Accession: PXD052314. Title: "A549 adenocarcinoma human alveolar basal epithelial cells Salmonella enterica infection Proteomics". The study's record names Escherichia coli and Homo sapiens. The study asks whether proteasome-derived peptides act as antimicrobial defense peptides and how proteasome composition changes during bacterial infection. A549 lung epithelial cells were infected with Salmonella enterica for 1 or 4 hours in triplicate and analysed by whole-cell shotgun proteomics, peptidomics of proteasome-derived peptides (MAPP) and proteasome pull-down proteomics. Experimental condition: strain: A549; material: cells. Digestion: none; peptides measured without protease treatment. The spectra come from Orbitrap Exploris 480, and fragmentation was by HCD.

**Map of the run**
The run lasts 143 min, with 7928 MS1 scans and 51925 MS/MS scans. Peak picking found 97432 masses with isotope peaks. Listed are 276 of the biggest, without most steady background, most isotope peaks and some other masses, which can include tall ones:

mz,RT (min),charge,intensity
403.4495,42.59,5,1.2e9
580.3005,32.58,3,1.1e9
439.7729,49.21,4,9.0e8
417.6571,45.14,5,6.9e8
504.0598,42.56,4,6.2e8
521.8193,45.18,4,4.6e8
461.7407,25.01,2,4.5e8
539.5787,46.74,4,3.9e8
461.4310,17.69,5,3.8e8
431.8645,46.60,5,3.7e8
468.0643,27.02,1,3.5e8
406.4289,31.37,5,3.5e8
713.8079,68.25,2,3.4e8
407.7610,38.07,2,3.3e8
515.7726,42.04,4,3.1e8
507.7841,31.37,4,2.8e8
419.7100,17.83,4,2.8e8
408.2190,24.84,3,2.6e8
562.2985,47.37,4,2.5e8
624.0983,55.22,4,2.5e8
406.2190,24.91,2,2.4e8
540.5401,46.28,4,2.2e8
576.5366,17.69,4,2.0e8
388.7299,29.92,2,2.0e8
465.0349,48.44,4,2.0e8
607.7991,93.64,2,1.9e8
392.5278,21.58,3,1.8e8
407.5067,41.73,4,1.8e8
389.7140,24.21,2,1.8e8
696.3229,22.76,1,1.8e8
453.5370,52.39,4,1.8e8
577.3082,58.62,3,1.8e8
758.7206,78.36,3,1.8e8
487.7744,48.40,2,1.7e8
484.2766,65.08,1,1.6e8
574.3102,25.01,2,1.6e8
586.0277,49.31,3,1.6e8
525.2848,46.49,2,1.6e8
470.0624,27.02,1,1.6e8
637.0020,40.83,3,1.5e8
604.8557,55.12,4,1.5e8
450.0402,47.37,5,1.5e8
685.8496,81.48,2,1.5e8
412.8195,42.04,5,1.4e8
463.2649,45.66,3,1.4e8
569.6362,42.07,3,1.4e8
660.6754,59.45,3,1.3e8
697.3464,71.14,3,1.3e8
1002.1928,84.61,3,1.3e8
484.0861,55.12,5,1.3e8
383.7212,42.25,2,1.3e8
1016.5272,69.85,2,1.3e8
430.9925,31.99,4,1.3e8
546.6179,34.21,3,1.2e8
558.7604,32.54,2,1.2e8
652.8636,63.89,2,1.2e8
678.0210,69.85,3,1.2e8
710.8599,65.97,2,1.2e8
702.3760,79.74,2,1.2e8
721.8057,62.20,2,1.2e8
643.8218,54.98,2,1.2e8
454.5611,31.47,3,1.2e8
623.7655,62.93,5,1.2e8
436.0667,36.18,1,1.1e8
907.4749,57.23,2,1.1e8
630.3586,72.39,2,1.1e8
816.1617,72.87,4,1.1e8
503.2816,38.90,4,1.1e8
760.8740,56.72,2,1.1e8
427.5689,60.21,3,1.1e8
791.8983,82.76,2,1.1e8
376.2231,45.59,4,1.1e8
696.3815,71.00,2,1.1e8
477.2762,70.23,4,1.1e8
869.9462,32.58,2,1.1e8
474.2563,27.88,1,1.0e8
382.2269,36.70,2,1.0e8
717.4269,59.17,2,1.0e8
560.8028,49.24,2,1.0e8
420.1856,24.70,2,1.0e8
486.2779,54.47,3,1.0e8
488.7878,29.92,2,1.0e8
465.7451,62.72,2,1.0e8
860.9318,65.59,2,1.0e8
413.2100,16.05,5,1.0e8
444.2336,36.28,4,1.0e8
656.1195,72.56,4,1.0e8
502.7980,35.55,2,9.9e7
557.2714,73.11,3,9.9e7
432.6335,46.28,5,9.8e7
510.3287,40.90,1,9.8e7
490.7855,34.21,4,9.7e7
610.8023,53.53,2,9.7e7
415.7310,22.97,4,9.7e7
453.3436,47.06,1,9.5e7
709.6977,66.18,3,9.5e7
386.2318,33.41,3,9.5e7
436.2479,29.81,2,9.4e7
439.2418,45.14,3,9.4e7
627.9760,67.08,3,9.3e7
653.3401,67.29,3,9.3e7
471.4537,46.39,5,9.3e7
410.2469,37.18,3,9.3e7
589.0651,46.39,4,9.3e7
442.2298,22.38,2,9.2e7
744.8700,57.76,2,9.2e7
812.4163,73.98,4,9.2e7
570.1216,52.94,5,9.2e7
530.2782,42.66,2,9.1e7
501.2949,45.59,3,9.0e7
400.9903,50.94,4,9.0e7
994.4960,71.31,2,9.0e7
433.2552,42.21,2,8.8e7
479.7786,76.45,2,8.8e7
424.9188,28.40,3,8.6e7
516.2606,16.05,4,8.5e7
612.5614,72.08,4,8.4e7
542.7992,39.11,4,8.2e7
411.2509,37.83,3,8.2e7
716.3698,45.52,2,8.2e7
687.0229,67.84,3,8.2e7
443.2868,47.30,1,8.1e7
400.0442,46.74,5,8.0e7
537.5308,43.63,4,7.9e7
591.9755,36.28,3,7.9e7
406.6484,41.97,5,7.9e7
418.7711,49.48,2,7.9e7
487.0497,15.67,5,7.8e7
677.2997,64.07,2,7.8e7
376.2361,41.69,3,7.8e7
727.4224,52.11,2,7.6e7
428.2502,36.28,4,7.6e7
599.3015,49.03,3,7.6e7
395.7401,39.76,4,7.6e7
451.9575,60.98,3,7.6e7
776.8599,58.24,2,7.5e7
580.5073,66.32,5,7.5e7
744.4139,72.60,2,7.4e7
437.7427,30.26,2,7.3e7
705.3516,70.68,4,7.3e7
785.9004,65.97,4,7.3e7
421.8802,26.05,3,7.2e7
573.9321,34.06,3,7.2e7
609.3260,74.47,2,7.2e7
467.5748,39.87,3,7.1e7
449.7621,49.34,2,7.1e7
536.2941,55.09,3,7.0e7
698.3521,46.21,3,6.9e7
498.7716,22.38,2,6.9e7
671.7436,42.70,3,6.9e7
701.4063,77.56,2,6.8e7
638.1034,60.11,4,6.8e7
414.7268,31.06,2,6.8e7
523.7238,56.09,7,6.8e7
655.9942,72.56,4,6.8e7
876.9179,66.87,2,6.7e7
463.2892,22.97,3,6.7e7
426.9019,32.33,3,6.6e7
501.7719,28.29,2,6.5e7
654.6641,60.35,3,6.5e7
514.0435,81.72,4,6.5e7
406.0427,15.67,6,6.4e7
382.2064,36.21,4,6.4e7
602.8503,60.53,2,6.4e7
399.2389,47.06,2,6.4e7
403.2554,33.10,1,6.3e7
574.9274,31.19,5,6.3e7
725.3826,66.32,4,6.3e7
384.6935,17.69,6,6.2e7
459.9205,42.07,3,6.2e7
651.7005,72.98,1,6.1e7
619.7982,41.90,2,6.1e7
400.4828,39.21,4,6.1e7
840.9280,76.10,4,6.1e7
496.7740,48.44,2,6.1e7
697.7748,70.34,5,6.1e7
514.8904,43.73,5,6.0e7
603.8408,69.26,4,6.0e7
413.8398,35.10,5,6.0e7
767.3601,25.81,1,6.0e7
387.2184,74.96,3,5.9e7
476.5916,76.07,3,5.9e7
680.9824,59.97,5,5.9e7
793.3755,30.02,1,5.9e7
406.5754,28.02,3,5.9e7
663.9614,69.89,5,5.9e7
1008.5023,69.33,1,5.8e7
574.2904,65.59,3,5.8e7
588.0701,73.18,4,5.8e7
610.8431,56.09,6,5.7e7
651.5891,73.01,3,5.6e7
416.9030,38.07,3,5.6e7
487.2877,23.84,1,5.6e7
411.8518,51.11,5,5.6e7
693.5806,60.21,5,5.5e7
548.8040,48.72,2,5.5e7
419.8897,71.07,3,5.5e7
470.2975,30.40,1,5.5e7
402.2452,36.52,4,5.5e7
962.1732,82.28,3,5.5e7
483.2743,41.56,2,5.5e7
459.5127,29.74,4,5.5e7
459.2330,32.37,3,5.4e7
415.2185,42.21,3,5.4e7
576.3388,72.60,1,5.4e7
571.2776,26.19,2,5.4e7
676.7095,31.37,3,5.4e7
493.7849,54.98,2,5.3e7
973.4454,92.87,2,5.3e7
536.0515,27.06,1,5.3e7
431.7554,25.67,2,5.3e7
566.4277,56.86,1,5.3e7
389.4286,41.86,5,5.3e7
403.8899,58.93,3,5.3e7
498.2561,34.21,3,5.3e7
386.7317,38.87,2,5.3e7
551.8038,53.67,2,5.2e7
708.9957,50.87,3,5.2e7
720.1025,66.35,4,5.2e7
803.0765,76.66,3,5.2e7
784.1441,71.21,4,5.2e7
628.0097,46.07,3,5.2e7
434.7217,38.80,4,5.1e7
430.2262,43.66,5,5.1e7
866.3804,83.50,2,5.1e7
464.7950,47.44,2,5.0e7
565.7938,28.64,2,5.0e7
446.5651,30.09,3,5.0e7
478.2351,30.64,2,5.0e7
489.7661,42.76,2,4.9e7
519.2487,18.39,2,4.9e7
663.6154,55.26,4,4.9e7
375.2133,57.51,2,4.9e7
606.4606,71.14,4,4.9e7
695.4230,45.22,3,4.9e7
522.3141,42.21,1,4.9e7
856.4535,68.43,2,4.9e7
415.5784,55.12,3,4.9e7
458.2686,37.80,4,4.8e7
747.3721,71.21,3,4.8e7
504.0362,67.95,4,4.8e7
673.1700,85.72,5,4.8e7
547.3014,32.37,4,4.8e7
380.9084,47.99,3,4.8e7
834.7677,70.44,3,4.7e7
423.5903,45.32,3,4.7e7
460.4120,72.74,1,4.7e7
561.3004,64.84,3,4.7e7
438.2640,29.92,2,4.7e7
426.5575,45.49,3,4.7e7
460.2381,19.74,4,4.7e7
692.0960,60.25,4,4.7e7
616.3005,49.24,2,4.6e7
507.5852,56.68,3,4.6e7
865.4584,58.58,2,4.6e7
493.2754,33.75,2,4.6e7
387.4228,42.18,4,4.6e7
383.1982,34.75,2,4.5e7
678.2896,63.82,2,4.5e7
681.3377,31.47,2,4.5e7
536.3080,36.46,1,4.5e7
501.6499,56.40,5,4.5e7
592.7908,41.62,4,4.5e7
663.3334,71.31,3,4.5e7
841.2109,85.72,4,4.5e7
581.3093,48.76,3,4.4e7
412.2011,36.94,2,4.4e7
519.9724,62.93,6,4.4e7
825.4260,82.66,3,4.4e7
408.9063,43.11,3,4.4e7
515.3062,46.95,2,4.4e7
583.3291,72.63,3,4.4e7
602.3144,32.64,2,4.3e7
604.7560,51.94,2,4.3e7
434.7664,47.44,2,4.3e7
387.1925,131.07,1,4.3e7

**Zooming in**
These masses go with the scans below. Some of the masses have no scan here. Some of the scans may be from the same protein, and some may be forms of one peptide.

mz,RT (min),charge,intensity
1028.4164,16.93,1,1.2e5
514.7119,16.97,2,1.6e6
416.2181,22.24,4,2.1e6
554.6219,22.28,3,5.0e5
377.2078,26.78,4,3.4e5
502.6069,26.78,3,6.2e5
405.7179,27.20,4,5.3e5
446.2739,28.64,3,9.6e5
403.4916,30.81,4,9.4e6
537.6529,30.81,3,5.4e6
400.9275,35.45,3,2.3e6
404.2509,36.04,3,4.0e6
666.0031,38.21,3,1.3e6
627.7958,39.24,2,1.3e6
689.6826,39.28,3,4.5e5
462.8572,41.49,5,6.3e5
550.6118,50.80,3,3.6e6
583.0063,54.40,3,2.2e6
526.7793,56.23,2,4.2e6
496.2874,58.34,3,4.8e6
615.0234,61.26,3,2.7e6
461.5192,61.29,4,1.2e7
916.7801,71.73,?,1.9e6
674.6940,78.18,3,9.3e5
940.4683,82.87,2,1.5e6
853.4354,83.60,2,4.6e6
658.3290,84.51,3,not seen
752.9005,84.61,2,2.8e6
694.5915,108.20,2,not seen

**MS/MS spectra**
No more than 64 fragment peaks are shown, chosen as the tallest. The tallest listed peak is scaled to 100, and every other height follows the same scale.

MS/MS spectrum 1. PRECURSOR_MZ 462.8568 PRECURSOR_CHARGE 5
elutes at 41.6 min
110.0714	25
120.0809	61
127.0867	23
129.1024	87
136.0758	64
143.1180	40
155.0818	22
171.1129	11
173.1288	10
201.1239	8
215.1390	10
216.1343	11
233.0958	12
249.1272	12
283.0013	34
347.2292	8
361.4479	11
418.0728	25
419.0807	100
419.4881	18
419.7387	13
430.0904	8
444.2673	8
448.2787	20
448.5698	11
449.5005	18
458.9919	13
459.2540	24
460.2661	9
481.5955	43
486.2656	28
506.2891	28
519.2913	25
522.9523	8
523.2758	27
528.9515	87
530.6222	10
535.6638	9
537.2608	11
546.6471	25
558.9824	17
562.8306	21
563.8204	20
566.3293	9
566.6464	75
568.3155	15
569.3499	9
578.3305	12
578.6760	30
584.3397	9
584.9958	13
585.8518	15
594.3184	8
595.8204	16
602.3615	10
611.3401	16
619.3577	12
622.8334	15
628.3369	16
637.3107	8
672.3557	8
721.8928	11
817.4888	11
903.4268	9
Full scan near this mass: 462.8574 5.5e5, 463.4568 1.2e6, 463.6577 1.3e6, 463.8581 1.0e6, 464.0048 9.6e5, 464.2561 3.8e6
Explained peaks:
immonium H	110.0714
a2	143.1180
b2	171.1129
y2-H2O	201.1239
parent-H2O^5	459.2540
y9^2	506.2891
y10^2	562.8306
y5	602.3615
y7	817.4888
Peptide matches:
1) GILKKGDECELLGHSKNIRTV: 0.90

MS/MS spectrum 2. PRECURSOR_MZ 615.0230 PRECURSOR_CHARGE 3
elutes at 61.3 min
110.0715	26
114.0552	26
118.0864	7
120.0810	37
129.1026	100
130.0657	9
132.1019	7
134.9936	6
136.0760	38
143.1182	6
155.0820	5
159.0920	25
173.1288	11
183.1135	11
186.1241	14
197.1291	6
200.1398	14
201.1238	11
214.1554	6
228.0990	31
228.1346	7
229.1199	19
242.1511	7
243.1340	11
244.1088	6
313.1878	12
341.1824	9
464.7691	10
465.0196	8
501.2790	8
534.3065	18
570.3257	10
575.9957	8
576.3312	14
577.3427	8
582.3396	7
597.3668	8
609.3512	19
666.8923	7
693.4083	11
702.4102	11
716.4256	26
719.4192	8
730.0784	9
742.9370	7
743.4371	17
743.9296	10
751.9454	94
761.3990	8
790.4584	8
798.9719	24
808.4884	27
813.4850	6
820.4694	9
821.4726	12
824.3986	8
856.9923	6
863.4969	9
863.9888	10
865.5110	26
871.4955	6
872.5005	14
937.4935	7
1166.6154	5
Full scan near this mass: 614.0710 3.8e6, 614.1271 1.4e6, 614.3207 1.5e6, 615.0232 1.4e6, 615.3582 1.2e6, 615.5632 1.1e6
Explained peaks:
b1	114.0552
y1	118.0864
immonium F	120.0810
internal NI-CO	200.1398
b2	228.0990
internal NI	228.1346
y2-H2O	229.1199
a3	313.1878
b3	341.1824
y14^3	577.3427
parent-NH3^3	609.3512
y10^2	666.8923
y11^2	716.4256
y12-H2O^2	742.9370
y12-NH3^2	743.4371
y12^2	751.9454
b13-NH3^2	790.4584
b13^2	798.9719
y13^2	808.4884
y14-NH3^2	856.9923
b14^2	863.4969
y14^2	865.5110
Peptide matches:
1) [Acetyl]-ANIAVQRIKREFKEV: 0.99

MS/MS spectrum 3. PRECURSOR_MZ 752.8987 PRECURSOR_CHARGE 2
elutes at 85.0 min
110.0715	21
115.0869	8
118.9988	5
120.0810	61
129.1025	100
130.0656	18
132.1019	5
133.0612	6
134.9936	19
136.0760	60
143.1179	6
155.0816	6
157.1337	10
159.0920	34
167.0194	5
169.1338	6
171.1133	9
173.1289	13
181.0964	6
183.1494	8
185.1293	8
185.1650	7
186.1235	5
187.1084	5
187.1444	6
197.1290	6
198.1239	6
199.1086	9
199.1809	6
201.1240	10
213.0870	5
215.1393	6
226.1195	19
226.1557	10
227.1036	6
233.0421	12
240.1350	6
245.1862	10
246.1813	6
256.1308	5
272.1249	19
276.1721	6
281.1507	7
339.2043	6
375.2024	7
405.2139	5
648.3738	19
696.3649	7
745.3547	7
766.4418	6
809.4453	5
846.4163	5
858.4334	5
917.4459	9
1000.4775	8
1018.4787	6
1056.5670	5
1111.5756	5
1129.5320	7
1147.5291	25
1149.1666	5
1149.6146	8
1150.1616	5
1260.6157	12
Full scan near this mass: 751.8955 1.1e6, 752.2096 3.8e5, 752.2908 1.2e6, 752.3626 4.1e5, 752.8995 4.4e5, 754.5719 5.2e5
Explained peaks:
y1	132.1019
immonium W	159.0920
b2-H2O	198.1239
b2-NH3	199.1086
y2	245.1862
b6	745.3547
b8	917.4459
b9-H2O	1000.4775
b9	1018.4787
b10-H2O	1129.5320
b10	1147.5291
b11	1260.6157
Peptide matches:
1) KSWDVETATELLL: 0.98

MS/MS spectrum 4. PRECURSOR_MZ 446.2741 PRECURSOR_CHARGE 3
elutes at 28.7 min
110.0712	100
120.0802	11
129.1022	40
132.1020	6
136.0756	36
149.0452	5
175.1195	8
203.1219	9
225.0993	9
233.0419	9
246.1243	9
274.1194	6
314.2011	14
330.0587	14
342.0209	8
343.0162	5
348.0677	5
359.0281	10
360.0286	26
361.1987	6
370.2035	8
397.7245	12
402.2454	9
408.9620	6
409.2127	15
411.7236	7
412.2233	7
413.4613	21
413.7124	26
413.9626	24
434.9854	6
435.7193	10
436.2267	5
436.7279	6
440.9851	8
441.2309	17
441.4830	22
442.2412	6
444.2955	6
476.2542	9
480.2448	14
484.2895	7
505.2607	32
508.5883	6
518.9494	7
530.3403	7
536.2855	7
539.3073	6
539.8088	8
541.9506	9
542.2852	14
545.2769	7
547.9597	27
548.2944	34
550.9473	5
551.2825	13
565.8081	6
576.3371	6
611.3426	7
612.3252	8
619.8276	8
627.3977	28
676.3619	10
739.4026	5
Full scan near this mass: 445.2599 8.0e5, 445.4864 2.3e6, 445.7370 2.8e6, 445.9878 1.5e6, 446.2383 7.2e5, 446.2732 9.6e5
Explained peaks:
y1	175.1195
y5^2	314.2011
y3	402.2454
y9^2	484.2895
y4	530.3403
y10-H2O^2	539.3073
y10-NH3^2	539.8088
b6	611.3426
y5	627.3977
Peptide matches:
1) KLQPGSVPKINR: 0.90

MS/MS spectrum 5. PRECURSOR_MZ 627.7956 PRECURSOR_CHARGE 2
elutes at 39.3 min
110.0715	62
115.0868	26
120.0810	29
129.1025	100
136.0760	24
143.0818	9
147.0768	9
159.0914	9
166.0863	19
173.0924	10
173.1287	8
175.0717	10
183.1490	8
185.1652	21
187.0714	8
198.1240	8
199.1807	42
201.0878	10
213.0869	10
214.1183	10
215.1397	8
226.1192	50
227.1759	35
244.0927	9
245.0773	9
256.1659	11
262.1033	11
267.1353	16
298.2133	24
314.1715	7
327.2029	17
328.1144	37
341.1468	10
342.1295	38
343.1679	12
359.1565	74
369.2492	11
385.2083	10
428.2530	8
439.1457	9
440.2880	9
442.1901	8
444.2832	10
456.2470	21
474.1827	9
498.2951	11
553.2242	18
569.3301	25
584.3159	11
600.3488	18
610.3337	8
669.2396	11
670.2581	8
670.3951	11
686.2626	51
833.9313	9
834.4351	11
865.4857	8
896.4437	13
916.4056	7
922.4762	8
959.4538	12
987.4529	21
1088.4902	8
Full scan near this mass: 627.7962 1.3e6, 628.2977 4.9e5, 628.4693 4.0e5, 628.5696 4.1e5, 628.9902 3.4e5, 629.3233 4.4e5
Explained peaks:
a2	199.1807
internal AAA	214.1183
b2	227.1759
y2-H2O	244.0927
y2-NH3	245.0773
internal LAA	256.1659
y2	262.1033
b3	298.2133
internal LAAA	327.2029
internal PDD	328.1144
y3-H2O	341.1468
y3-NH3	342.1295
y3	359.1565
b4	369.2492
b5	440.2880
y4	474.1827
internal PDDPQ	553.2242
b6	569.3301
y6-NH3	669.2396
y6	686.2626
b9	896.4437
Peptide matches:
1) LLAAAEPDDPQD: 0.99

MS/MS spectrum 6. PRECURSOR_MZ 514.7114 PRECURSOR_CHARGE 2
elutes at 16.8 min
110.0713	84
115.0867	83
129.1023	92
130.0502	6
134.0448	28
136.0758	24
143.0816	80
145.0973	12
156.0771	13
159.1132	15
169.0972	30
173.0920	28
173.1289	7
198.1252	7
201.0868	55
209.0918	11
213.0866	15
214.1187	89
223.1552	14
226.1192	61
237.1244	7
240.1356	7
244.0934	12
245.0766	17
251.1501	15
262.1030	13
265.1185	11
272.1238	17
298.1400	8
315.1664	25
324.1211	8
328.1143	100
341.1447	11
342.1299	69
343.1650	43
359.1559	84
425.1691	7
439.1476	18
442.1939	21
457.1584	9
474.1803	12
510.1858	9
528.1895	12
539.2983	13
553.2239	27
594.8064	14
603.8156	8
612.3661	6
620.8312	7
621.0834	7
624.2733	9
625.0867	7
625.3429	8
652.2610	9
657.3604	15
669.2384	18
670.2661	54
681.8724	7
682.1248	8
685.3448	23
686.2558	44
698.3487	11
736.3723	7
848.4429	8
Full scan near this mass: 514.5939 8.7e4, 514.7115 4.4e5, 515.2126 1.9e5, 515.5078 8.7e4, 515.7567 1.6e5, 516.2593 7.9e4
Relative to scan 5, this peptide measures about 226.17 Da lighter. Shared peaks include scan 5's y2, y3, y4 and y6. Shifted by that mass: scan 5's b4 to 143.0816 (b2 here), b5 to 214.1187 (b3 here), b6 to 343.1650 (b4 here), b9 to 670.2661 (b7 here).
Explained peaks:
a2	115.0867
y1	134.0448
b2	143.0816
internal AE-CO	173.0920
internal PQ-CO	198.1252
internal AE	201.0868
internal PD	213.0866
b3	214.1187
internal PQ	226.1192
y2-H2O	244.0934
y2-NH3	245.0766
y2	262.1030
internal AAE	272.1238
internal AEP	298.1400
a4	315.1664
internal PDD	328.1143
y3-H2O	341.1447
y3-NH3	342.1299
b4	343.1650
y3	359.1559
internal PDDP	425.1691
y4-NH3	457.1584
y4	474.1803
internal PDDPQ	553.2239
b7-H2O	652.2610
y6-NH3	669.2384
b7	670.2661
y6	686.2558
Peptide matches:
1) AAAEPDDPQD: 0.99

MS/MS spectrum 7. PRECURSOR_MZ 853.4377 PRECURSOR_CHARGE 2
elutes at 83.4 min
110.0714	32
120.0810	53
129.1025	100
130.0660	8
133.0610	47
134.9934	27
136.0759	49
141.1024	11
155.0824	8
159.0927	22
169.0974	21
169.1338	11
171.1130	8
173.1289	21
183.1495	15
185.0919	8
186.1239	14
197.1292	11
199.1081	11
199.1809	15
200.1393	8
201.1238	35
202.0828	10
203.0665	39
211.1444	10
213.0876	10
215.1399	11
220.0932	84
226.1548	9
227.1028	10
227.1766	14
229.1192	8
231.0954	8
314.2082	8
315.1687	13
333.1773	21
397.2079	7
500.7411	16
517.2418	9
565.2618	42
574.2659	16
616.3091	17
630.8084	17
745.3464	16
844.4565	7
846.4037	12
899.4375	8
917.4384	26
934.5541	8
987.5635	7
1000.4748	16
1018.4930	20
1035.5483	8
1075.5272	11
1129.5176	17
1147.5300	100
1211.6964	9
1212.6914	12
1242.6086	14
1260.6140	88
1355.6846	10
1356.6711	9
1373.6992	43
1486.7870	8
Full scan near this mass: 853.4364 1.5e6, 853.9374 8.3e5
Against scan 3, this peptide measures about 201.08 Da heavier. Shared peaks include that scan's b6, b8, b9, b10 and b11. Shifted by that mass: that scan's y1 to 333.1773 (y3 here).
Explained peaks:
y1	133.0610
immonium W	159.0927
internal LS-CO	173.1289
b2-NH3	199.1081
internal LL-CO	199.1809
internal LS	201.1238
y2-H2O	202.0828
y2-NH3	203.0665
y2	220.0932
internal LL	227.1766
internal VE	229.1192
internal LLS	314.2082
y3-H2O	315.1687
y3	333.1773
b9-H2O^2	500.7411
b4	517.2418
b10-H2O^2	565.2618
b10^2	574.2659
b5	616.3091
b11^2	630.8084
b6	745.3464
b7	846.4037
b8	917.4384
b9-H2O	1000.4748
b9	1018.4930
b10-H2O	1129.5176
b10	1147.5300
b11-H2O	1242.6086
b11	1260.6140
b12-H2O	1355.6846
b12-NH3	1356.6711
b12	1373.6992
b13	1486.7870
Peptide matches:
1) KSWDVETATELLLSN: 0.99

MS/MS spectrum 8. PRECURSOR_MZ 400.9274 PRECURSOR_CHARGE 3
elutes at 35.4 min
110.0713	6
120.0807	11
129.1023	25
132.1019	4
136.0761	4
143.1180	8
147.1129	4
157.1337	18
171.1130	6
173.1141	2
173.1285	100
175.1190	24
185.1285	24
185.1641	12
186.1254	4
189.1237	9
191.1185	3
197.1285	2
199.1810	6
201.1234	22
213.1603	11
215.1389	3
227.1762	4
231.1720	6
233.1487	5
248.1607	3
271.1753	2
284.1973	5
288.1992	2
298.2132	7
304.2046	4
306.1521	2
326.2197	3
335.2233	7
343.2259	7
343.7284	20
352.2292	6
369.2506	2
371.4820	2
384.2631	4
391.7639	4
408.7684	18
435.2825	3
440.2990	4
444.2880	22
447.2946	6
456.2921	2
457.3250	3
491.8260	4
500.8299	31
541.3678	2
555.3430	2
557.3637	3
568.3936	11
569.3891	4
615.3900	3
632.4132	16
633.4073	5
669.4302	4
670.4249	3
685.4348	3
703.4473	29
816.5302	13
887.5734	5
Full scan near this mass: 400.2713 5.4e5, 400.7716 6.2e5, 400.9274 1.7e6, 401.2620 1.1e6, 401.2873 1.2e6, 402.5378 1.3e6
Explained peaks:
y1-H2O	129.1023
y1	147.1129
internal LA-CO	157.1337
a2	173.1285
internal LA	185.1285
internal GK	186.1254
internal LL-CO	199.1810
b2	201.1234
internal LL	227.1762
y2	248.1607
y5^2	288.1992
internal LLA	298.2132
y7-H2O^2	343.2259
y7^2	352.2292
internal LALA	369.2506
y8^2	408.7684
y9-H2O^2	435.2825
y9^2	444.2880
y4	447.2946
y10-H2O^2	491.8260
y10^2	500.8299
y6-NH3	615.3900
y6	632.4132
y7-H2O	685.4348
y7	703.4473
y8	816.5302
y9	887.5734
Peptide matches:
1) SLLALAGKAKTK: 0.99

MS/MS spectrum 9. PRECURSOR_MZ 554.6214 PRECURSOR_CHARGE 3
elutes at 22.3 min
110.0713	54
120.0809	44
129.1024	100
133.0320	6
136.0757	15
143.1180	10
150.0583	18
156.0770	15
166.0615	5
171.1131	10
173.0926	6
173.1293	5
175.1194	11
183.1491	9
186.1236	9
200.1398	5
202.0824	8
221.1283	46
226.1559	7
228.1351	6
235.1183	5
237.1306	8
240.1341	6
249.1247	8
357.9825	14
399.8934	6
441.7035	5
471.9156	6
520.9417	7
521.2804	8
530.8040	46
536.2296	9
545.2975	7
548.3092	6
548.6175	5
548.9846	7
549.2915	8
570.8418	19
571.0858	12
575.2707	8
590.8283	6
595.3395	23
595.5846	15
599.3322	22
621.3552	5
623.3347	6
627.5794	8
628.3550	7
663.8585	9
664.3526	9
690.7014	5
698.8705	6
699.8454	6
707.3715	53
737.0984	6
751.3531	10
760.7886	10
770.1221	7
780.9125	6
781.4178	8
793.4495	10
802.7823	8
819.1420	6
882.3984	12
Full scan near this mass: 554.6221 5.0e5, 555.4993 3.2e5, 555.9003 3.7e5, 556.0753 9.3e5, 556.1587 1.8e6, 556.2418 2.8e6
Explained peaks:
immonium H	110.0713
immonium F	120.0809
immonium Y	136.0757
y1	175.1194
a2	221.1283
b2	249.1247
y11^3	471.9156
y12^3	520.9417
y12^3 M+1	521.2804
y8^2	530.8040
parent-H2O^3	548.6175
y9-NH3^2	590.8283
y9^2	599.3322
y10^2	663.8585
y11-NH3^2	698.8705
y11^2	707.3715
y12^2	780.9125
y12^2 M+1	781.4178
Peptide matches:
1) TFSEHPYNNLRKR: 0.99

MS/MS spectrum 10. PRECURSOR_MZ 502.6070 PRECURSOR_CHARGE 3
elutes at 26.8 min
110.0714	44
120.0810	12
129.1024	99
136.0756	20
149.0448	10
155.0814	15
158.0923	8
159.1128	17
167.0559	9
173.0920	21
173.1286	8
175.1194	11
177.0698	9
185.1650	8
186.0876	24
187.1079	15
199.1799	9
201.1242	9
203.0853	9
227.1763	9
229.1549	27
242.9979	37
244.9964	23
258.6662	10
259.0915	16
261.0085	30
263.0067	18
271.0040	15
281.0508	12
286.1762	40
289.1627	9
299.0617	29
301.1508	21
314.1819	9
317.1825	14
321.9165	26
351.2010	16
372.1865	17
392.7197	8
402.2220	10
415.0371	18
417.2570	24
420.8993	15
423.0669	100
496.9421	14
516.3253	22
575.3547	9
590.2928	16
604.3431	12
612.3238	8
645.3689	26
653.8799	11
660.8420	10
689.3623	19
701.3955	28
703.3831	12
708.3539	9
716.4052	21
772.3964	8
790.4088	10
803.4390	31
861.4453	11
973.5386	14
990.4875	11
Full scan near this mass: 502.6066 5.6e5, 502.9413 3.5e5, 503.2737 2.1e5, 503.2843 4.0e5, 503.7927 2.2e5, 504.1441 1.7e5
Explained peaks:
immonium Y	136.0756
y1-NH3	158.0923
y1	175.1194
y4^2	258.6662
y2	289.1627
y5-H2O^2	314.1819
y7^2	402.2220
y3	417.2570
y4	516.3253
b6	590.2928
y11^2	612.3238
y5	645.3689
y12^2	660.8420
y13^2	689.3623
b7	703.3831
y6	716.4052
b8-H2O	772.3964
b8	790.4088
y7	803.4390
b9	861.4453
y9	973.5386
b10	990.4875
Peptide matches:
1) KGPSYGLSAEVKNR: 0.99

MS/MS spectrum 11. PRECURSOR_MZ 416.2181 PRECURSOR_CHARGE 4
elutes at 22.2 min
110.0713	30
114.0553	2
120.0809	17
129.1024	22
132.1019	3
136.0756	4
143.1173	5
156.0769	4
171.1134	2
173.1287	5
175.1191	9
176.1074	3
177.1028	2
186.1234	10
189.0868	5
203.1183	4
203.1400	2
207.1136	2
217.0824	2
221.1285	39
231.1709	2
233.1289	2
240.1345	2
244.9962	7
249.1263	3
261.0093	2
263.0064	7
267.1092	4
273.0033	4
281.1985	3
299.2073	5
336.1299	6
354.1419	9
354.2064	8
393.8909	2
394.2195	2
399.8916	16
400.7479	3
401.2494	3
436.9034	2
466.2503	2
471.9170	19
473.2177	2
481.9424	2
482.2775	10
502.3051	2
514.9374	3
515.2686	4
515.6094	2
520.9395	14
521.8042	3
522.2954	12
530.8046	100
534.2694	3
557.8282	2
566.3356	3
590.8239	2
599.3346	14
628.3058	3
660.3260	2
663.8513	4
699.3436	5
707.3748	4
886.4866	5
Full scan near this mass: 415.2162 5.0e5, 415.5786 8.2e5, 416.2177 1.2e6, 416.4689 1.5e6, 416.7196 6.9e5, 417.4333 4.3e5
Same neutral mass as scan 9, at another charge and at about the same time. Shared peaks include scan 9's b2, y1, y8^2, y9^2, y10^2, y11^2, y11^3 and y12^3.
Explained peaks:
immonium H	110.0713
immonium F	120.0809
immonium Y	136.0756
y1	175.1191
internal SE-CO	189.0868
internal SE	217.0824
a2	221.1285
b2	249.1263
internal EH	267.1092
internal SEH-H2O	336.1299
internal SEH	354.1419
y8^3	354.2064
y9^3	399.8916
y6^2	400.7479
y11^3	471.9170
y7^2	482.2775
y12^3	520.9395
y8-NH3^2	522.2954
y8^2	530.8046
y9-NH3^2	590.8239
y9^2	599.3346
y10^2	663.8513
y11^2	707.3748
Peptide matches:
1) TFSEHPYNNLRKR: 0.99

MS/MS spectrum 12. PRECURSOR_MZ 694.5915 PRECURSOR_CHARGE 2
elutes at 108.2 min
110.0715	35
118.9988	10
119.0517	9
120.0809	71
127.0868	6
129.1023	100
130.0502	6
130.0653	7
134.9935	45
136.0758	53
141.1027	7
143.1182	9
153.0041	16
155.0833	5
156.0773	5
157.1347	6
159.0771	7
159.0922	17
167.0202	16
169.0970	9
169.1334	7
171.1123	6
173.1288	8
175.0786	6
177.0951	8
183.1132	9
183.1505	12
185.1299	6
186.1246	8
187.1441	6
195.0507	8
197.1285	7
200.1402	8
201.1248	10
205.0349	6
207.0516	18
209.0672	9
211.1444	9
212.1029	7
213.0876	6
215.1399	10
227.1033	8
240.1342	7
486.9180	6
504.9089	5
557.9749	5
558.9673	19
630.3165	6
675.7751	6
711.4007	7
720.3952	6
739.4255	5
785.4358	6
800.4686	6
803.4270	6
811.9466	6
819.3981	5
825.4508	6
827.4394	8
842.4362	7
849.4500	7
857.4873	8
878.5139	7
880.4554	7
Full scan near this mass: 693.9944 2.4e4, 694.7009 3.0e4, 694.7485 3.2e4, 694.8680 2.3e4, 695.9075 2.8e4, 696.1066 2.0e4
Explained peaks: no ion series assigned
Peptide matches: none found

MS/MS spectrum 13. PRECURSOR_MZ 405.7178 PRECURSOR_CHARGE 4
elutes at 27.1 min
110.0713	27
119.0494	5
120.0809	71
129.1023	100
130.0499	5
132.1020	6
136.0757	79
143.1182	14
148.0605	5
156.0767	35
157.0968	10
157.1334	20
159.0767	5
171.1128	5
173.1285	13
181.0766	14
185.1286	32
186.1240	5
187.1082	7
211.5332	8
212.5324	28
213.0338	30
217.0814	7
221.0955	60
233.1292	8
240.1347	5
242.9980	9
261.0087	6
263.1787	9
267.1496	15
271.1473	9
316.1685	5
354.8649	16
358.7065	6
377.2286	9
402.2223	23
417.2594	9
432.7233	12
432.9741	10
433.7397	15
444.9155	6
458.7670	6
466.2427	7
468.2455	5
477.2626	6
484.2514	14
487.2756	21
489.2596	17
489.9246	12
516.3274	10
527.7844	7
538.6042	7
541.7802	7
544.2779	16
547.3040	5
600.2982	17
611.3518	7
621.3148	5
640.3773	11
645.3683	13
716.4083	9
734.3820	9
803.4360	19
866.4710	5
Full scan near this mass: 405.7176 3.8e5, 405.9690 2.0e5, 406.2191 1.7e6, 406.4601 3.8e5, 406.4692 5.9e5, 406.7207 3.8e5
Relative to scan 10, this peptide measures about 114.04 Da heavier. Recurring here: scan 10's y3, y4, y5, y6, y7 and y7^2.
Explained peaks:
immonium Y	136.0757
y6^2	358.7065
y7^2	402.2223
y3	417.2594
y8^2	458.7670
b5-H2O	466.2427
b5	484.2514
y9^2	487.2756
y4	516.3274
y5	645.3683
y6	716.4083
y7	803.4360
Peptide matches:
1) NKGPSYGLSAEVKNR: 0.99

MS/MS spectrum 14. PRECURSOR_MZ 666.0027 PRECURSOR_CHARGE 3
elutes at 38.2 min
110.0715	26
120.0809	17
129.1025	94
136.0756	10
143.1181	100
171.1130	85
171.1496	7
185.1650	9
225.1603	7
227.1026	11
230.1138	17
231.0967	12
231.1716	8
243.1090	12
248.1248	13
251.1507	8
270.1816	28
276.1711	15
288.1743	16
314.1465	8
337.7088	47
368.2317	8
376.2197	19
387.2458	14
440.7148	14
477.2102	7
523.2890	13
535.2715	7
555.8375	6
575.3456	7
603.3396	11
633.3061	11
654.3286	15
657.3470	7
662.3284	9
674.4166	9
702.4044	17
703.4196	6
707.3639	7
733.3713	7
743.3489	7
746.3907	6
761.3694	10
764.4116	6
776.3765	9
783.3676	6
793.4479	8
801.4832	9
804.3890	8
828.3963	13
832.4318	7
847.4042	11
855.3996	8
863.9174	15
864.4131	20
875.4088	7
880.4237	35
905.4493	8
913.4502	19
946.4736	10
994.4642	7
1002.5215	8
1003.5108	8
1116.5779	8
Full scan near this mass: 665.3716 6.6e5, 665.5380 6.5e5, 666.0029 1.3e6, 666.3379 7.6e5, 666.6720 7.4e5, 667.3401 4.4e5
Explained peaks:
immonium F	120.0809
immonium Y	136.0756
a2	143.1181
b2	171.1130
internal PE	227.1026
y2-H2O	230.1138
y2-NH3	231.0967
internal NQ	243.1090
y2	248.1248
b3	270.1816
internal FK	276.1711
internal ANQ	314.1465
y3	376.2197
y7^2	440.7148
internal ANQY	477.2102
y4	523.2890
internal MFKQ	535.2715
internal PEMFK	633.3061
y5	654.3286
b7	746.3907
internal PEMFKQ	761.3694
y6	783.3676
y13^2	828.3963
y14-NH3^2	855.3996
y14^2	863.9174
y14^2 M+1	864.4131
y7	880.4237
y15^2	913.4502
y8	994.4642
b10	1116.5779
Peptide matches:
1) AVVANQYKQNPEMFKQT: 0.99

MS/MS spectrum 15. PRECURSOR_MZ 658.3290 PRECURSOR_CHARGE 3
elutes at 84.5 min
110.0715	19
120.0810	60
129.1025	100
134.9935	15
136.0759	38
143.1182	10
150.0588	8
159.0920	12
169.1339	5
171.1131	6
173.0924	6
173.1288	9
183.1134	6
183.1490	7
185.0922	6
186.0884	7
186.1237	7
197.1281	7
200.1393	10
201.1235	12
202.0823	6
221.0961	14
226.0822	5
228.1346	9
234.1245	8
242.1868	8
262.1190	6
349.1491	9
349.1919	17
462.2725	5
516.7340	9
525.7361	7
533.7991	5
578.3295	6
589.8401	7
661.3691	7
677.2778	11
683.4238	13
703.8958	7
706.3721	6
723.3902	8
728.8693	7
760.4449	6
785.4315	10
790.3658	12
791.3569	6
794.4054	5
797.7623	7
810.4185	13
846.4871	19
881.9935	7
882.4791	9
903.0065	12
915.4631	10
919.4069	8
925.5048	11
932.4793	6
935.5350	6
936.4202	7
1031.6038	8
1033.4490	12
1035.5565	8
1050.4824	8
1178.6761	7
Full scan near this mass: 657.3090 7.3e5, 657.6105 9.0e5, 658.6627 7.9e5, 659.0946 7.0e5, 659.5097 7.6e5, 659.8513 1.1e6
Explained peaks:
immonium H	110.0715
immonium F	120.0810
y1	150.0588
immonium W	159.0920
y2	221.0961
b2-NH3	226.0822
internal SNF	349.1491
y3	349.1919
y4	462.2725
b8-H2O^2	516.7340
b8^2	525.7361
b5-NH3	677.2778
y6-NH3	706.3721
y6	723.3902
b6-NH3	790.3658
y7	810.4185
b7-NH3	919.4069
b7	936.4202
b8-NH3	1033.4490
b8	1050.4824
Peptide matches:
1) QNWHQLENLSNFIKAM: 0.99

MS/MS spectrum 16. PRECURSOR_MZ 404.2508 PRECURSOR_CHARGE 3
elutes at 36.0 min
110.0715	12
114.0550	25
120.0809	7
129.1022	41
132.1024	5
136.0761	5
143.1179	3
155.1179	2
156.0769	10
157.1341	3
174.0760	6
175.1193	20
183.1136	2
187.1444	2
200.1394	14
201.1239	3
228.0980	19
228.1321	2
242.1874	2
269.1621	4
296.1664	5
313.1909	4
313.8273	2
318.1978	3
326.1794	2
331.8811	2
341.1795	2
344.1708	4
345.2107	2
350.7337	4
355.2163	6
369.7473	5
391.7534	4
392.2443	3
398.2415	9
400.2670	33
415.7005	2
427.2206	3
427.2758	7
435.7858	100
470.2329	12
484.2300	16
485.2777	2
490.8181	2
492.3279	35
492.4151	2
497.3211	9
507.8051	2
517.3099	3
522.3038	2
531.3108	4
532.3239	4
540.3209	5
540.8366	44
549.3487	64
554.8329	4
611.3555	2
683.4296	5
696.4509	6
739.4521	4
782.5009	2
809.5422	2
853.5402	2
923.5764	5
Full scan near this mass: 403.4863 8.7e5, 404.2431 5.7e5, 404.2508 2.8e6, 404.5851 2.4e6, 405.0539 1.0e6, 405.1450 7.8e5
Compared with scan 2, the neutral mass is about 632.32 Da lighter. Recurring here: that scan's b1, b2 and b3. Moved by the same mass, divided by the ion's charge: scan 2's y10^2 to 350.7337 (y5^2 here), y11^2 to 400.2670 (y6^2 here), y12^2 to 435.7858 (y7^2 here), y13^2 to 492.3279 (y8^2 here), y14^2 to 549.3487 (y9^2 here).
Explained peaks:
b1	114.0550
y1	175.1193
y3-NH3^2	200.1394
b2	228.0980
internal NI	228.1321
internal IK	242.1874
a3	313.1909
b3	341.1795
y5^2	350.7337
y6-NH3^2	391.7534
internal NIAV	398.2415
y6^2	400.2670
y7-NH3^2	427.2758
y7^2	435.7858
y8^2	492.3279
internal VQRI	497.3211
y9-NH3^2	540.8366
y9^2	549.3487
y5-NH3	683.4296
y6-NH3	782.5009
y7-NH3	853.5402
Peptide matches:
1) [Acetyl]-ANIAVQRIKR: 0.99

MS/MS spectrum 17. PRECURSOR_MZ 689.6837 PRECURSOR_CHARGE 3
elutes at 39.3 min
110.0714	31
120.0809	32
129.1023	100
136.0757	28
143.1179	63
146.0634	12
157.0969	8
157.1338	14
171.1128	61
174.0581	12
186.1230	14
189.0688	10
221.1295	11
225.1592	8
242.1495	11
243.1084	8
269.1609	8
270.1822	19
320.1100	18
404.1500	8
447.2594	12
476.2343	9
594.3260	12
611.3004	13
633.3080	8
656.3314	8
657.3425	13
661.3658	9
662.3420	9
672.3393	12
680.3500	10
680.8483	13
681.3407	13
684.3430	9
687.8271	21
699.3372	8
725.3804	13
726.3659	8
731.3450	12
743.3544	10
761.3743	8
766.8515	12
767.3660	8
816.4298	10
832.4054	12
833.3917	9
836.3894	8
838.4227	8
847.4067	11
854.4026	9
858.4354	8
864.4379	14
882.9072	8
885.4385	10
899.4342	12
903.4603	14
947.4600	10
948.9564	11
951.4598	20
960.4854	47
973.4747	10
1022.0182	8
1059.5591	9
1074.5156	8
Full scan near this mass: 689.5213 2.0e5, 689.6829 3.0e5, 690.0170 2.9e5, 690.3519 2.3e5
Against scan 14, this peptide measures about 71.04 Da heavier. Recurring here: scan 14's b2 and b3. Moved by the same mass, divided by the ion's charge: scan 14's y3 to 447.2594 (y4 here), y4 to 594.3260 (y5 here), y6 to 854.4026 (y7 here), y7 to 951.4598 (y8 here), y7^2 to 476.2343 (y8^2 here).
Explained peaks:
immonium F	120.0809
immonium Y	136.0757
a2	143.1179
b2	171.1128
b3	270.1822
y4	447.2594
y8^2	476.2343
y5	594.3260
internal PEMFK	633.3080
y7-H2O	836.3894
y7	854.4026
y15^2	899.4342
y8	951.4598
Peptide matches:
1) AVVANQYKQNPEMFKQTA: 0.90

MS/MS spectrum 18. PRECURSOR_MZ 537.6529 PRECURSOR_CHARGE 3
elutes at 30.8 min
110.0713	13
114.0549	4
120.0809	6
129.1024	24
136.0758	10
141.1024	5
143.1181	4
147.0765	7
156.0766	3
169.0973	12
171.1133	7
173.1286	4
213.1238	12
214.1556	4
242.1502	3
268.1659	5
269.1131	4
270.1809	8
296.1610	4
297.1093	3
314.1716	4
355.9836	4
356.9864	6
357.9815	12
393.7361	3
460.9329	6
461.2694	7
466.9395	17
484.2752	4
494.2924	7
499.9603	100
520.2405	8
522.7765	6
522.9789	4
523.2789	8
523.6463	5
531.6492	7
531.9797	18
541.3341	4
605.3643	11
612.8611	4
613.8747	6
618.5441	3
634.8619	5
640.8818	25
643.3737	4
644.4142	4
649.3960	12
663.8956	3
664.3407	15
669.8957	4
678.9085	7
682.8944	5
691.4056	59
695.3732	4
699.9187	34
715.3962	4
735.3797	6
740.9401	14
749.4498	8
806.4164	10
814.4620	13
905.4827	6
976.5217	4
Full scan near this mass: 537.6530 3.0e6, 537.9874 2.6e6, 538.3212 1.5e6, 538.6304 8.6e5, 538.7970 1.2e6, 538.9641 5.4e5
Explained peaks:
b1	114.0549
b2	213.1238
b3-H2O	296.1610
b3	314.1716
b9^2	484.2752
parent-H2O^3	531.6492
parent-NH3^3	531.9797
y9-NH3^2	541.3341
y10-NH3^2	605.3643
y10^2	613.8747
y11-NH3^2	640.8818
y5	644.4142
y11^2	649.3960
y12-NH3^2	691.4056
y12^2	699.9187
y13-NH3^2	740.9401
y13^2	749.4498
Peptide matches:
1) [Acetyl]-AVTAQAARRKERVL: 0.90
Likely co-fragmented peptide: PAVAAPAYSRA (2+, m/z 537.29): b2 169.0973, b3 268.1659, y6 664.3407, y7 735.3797, y8 806.4164, y9 905.4827, y10 976.5217

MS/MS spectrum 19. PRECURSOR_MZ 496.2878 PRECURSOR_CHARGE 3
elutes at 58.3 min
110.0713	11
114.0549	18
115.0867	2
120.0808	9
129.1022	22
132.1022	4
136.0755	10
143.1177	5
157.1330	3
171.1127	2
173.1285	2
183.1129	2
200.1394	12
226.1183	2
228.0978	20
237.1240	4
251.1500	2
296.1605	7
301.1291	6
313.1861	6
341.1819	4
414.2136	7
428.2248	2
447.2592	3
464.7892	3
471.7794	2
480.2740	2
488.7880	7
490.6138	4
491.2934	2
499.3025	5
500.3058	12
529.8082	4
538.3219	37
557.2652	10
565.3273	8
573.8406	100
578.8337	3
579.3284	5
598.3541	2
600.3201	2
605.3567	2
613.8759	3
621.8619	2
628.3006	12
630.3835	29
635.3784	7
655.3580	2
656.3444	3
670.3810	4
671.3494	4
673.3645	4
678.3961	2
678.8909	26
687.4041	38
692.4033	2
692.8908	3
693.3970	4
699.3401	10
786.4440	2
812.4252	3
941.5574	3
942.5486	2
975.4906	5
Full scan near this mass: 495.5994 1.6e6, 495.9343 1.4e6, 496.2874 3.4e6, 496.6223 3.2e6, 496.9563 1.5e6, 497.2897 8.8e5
Relative to scan 16, this peptide measures about 276.11 Da heavier. Recurring here: scan 16's b1, b2 and b3. Shifted by that mass, divided by the ion's charge: scan 16's y5^2 to 488.7880 (y7^2 here), y6^2 to 538.3219 (y8^2 here), y7^2 to 573.8406 (y9^2 here), y8^2 to 630.3835 (y10^2 here), y9^2 to 687.4041 (y11^2 here).
Explained peaks:
b1	114.0549
immonium F	120.0808
internal AV-CO	143.1177
internal AV	171.1127
y3^2	226.1183
b2	228.0978
a3	313.1861
b3	341.1819
y7-NH3^2	480.2740
y7^2	488.7880
parent-NH3^3	490.6138
y8-NH3^2	529.8082
y8^2	538.3219
y9-NH3^2	565.3273
y9^2	573.8406
y4	579.3284
y10^2	630.3835
y11-H2O^2	678.3961
y11-NH3^2	678.8909
y11^2	687.4041
y5	692.4033
Peptide matches:
1) [Acetyl]-ANIAVQRIKREF: 0.99
Likely co-fragmented peptide: AREAEAAIYHLQL (3+, m/z 495.60): y1 132.1022, b4 428.2248, b5 557.2652, b6 628.3006, y5 673.3645, b7 699.3401, b8 812.4252, b9 975.4906

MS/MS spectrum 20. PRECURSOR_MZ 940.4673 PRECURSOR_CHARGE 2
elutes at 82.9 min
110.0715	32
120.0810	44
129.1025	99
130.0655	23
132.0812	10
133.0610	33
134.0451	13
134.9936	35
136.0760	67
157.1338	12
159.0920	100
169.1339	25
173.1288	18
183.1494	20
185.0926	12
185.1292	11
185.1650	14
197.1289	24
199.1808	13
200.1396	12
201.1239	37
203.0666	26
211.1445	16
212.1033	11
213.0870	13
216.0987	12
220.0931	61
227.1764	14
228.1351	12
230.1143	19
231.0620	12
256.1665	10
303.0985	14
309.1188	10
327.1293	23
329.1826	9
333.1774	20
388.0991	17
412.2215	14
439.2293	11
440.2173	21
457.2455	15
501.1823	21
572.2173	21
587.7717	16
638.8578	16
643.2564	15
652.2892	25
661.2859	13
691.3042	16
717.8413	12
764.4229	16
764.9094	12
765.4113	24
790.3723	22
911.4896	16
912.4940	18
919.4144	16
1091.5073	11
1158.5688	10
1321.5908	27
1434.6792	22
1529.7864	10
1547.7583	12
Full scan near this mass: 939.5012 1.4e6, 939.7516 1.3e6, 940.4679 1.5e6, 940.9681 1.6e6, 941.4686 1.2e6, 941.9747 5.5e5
Relative to scan 7, the neutral mass is about 174.06 Da heavier. Shared peaks include scan 7's y1, y2 and y3. Shifted by that mass: scan 7's b4 to 691.3042 (b6 here), b5 to 790.3723 (b7 here), b6 to 919.4144 (b8 here), b8 to 1091.5073 (b10 here), b10 to 1321.5908 (b12 here).
Explained peaks:
y1	133.0610
immonium W	159.0920
y2-NH3	203.0666
y2	220.0931
y3	333.1774
b11-H2O^2	587.7717
b12-H2O^2	652.2892
b6	691.3042
b13^2	717.8413
b7	790.3723
b8	919.4144
b10	1091.5073
b12	1321.5908
b13	1434.6792
b14	1547.7583
Peptide matches:
1) SSKSWDVETATELLLSN: 0.99

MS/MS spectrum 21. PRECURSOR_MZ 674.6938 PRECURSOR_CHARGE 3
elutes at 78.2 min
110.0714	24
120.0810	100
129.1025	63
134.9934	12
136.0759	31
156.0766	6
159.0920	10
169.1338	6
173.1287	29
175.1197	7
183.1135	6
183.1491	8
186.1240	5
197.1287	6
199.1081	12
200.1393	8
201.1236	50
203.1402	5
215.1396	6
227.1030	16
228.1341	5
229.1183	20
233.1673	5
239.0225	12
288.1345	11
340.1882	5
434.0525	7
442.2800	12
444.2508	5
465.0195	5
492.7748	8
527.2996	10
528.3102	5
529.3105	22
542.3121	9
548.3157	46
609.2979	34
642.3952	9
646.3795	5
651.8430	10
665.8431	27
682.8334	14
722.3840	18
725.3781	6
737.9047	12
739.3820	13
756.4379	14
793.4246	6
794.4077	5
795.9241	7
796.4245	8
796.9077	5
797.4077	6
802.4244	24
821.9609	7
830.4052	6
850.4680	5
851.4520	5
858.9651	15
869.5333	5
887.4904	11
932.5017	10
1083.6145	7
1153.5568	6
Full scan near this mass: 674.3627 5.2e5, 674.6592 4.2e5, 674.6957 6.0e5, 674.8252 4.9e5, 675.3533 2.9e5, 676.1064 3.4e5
Explained peaks:
immonium F	120.0810
y1	175.1197
b3-H2O	288.1345
y4	442.2800
y5	529.3105
y6	642.3952
y13^2	737.9047
y7	756.4379
y14-H2O^2	793.4246
y14^2	802.4244
b7	851.4520
y15^2	858.9651
y8	869.5333
y16^2	932.5017
b10	1153.5568
Peptide matches:
1) GTFIEFRNGMLNISPIGR: 0.99

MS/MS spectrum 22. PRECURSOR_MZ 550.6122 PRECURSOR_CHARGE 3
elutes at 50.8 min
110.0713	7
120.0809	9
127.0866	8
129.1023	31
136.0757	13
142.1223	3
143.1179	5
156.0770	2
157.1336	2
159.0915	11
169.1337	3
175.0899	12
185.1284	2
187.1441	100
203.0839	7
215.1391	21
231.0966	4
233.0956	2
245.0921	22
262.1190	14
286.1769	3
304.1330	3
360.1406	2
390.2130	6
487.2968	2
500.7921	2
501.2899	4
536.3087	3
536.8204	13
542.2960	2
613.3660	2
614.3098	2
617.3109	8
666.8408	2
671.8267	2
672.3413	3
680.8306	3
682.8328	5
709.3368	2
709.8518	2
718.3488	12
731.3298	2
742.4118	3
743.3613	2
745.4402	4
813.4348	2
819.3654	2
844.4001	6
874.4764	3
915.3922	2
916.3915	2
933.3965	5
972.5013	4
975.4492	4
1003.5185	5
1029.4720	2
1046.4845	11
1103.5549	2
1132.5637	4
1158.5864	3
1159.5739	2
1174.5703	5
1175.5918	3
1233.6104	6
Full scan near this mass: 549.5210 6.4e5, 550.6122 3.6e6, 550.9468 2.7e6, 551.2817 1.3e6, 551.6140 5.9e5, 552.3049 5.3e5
Explained peaks:
internal LA-CO	157.1336
immonium W	159.0915
internal AM-CO	175.0899
internal LA	185.1284
a2	187.1441
internal AM	203.0839
b2	215.1391
internal TE	231.0966
internal MT	233.0956
y2	262.1190
b3	286.1769
internal AMT	304.1330
internal TEE	360.1406
y3	390.2130
y10^2	617.3109
y11^2	682.8328
y12-H2O^2	709.3368
y12^2	718.3488
y6	745.4402
y7	874.4764
y8	1003.5185
y9	1132.5637
y10	1233.6104
Peptide matches:
1) TLAMTEEEKNIKWG: 0.99

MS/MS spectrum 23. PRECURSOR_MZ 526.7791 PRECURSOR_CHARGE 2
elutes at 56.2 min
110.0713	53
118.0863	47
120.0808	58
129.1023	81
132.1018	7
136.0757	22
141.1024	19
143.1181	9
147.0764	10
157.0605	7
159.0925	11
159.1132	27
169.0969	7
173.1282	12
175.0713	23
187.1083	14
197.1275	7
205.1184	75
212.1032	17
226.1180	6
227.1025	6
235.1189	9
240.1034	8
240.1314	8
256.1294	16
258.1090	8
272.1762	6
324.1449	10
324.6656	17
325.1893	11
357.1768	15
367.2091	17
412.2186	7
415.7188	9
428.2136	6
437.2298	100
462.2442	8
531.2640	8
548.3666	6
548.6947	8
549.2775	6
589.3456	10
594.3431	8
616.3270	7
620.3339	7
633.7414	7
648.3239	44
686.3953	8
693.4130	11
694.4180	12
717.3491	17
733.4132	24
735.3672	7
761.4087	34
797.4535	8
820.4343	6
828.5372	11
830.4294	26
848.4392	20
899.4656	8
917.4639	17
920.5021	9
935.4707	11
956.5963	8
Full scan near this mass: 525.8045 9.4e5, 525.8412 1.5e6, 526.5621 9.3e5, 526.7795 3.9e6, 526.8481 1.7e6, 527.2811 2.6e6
Explained peaks:
immonium H	110.0713
y1	118.0863
internal SS-CO	147.0764
internal SS-H2O	157.0605
immonium W	159.0925
internal SS	175.0713
y2-H2O	187.1083
y2	205.1184
internal PN	212.1032
internal HP	235.1189
a2	272.1762
internal WH	324.1449
b5^2	324.6656
internal PNI	325.1893
internal PNIS	412.2186
b7-H2O^2	415.7188
b3	437.2298
internal HPNI	462.2442
y6	616.3270
b5	648.3239
a6	733.4132
b6	761.4087
b7-H2O	830.4294
b7	848.4392
b8-H2O	917.4639
b8	935.4707
Peptide matches:
1) IWHPNISSV: 0.99

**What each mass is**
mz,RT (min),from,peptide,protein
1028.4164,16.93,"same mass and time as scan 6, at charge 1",AAAEPDDPQD,UBE2K
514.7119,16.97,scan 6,AAAEPDDPQD,UBE2K
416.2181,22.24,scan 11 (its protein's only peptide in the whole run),TFSEHPYNNLRKR,CDK11A (or a close relative) (rests on one peptide)
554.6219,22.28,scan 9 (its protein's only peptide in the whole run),TFSEHPYNNLRKR,CDK11A (or a close relative) (rests on one peptide)
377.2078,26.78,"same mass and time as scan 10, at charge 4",KGPSYGLSAEVKNR,CNN2
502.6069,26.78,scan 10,KGPSYGLSAEVKNR,CNN2
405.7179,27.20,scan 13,NKGPSYGLSAEVKNR,CNN2
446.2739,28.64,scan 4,KLQPGSVPKINR,CNN2
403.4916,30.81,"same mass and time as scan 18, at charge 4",[Acetyl]-AVTAQAARRKERVL,PMM1
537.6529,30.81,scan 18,[Acetyl]-AVTAQAARRKERVL,PMM1
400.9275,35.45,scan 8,SLLALAGKAKTK,CNN2
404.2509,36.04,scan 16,[Acetyl]-ANIAVQRIKR,UBE2K
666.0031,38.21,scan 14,AVVANQYKQNPEMFKQT,UBE2K
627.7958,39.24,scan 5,LLAAAEPDDPQD,UBE2K
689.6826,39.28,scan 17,AVVANQYKQNPEMFKQTA,UBE2K
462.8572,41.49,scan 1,GILKKGDECELLGHSKNIRTV,TUFM
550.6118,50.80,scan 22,TLAMTEEEKNIKWG,TUFM
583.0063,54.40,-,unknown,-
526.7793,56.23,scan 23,IWHPNISSV,UBE2K
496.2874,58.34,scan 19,[Acetyl]-ANIAVQRIKREF,UBE2K
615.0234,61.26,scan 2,[Acetyl]-ANIAVQRIKREFKEV,UBE2K
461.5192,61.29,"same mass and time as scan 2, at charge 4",[Acetyl]-ANIAVQRIKREFKEV,UBE2K
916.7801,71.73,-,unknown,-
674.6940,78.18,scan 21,GTFIEFRNGMLNISPIGR,PMM1
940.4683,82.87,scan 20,SSKSWDVETATELLLSN,UBE2K
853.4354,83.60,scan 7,KSWDVETATELLLSN,UBE2K
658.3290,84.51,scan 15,QNWHQLENLSNFIKAM,CNN2
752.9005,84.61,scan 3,KSWDVETATELLL,UBE2K
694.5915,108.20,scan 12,unknown,-

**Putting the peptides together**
- Scans 1 and 22: 2 peptides of Elongation factor Tu, mitochondrial (TUFM, P49411). These scans cover residues 285-305 and 442-455 of its 455 residues.
- Scans 2, 3, 5, 6, 7, 14, 16, 17, 19, 20 and 23: 11 peptides of Ubiquitin-conjugating enzyme E2 K (UBE2K, P61086). These scans cover residues 2-16, 79-87, 116-145 and 184-200 of its 200 residues.
- Scans 4, 8, 10, 13 and 15: 5 peptides of Calponin-2 (CNN2, Q99439). These scans cover residues 7-21, 66-77, 80-95 and 123-134 of its 309 residues.
- Scans 18 and 21: 2 peptides of Phosphomannomutase 1 (PMM1, Q92871). These scans cover residues 2-15 and 126-143 of its 262 residues.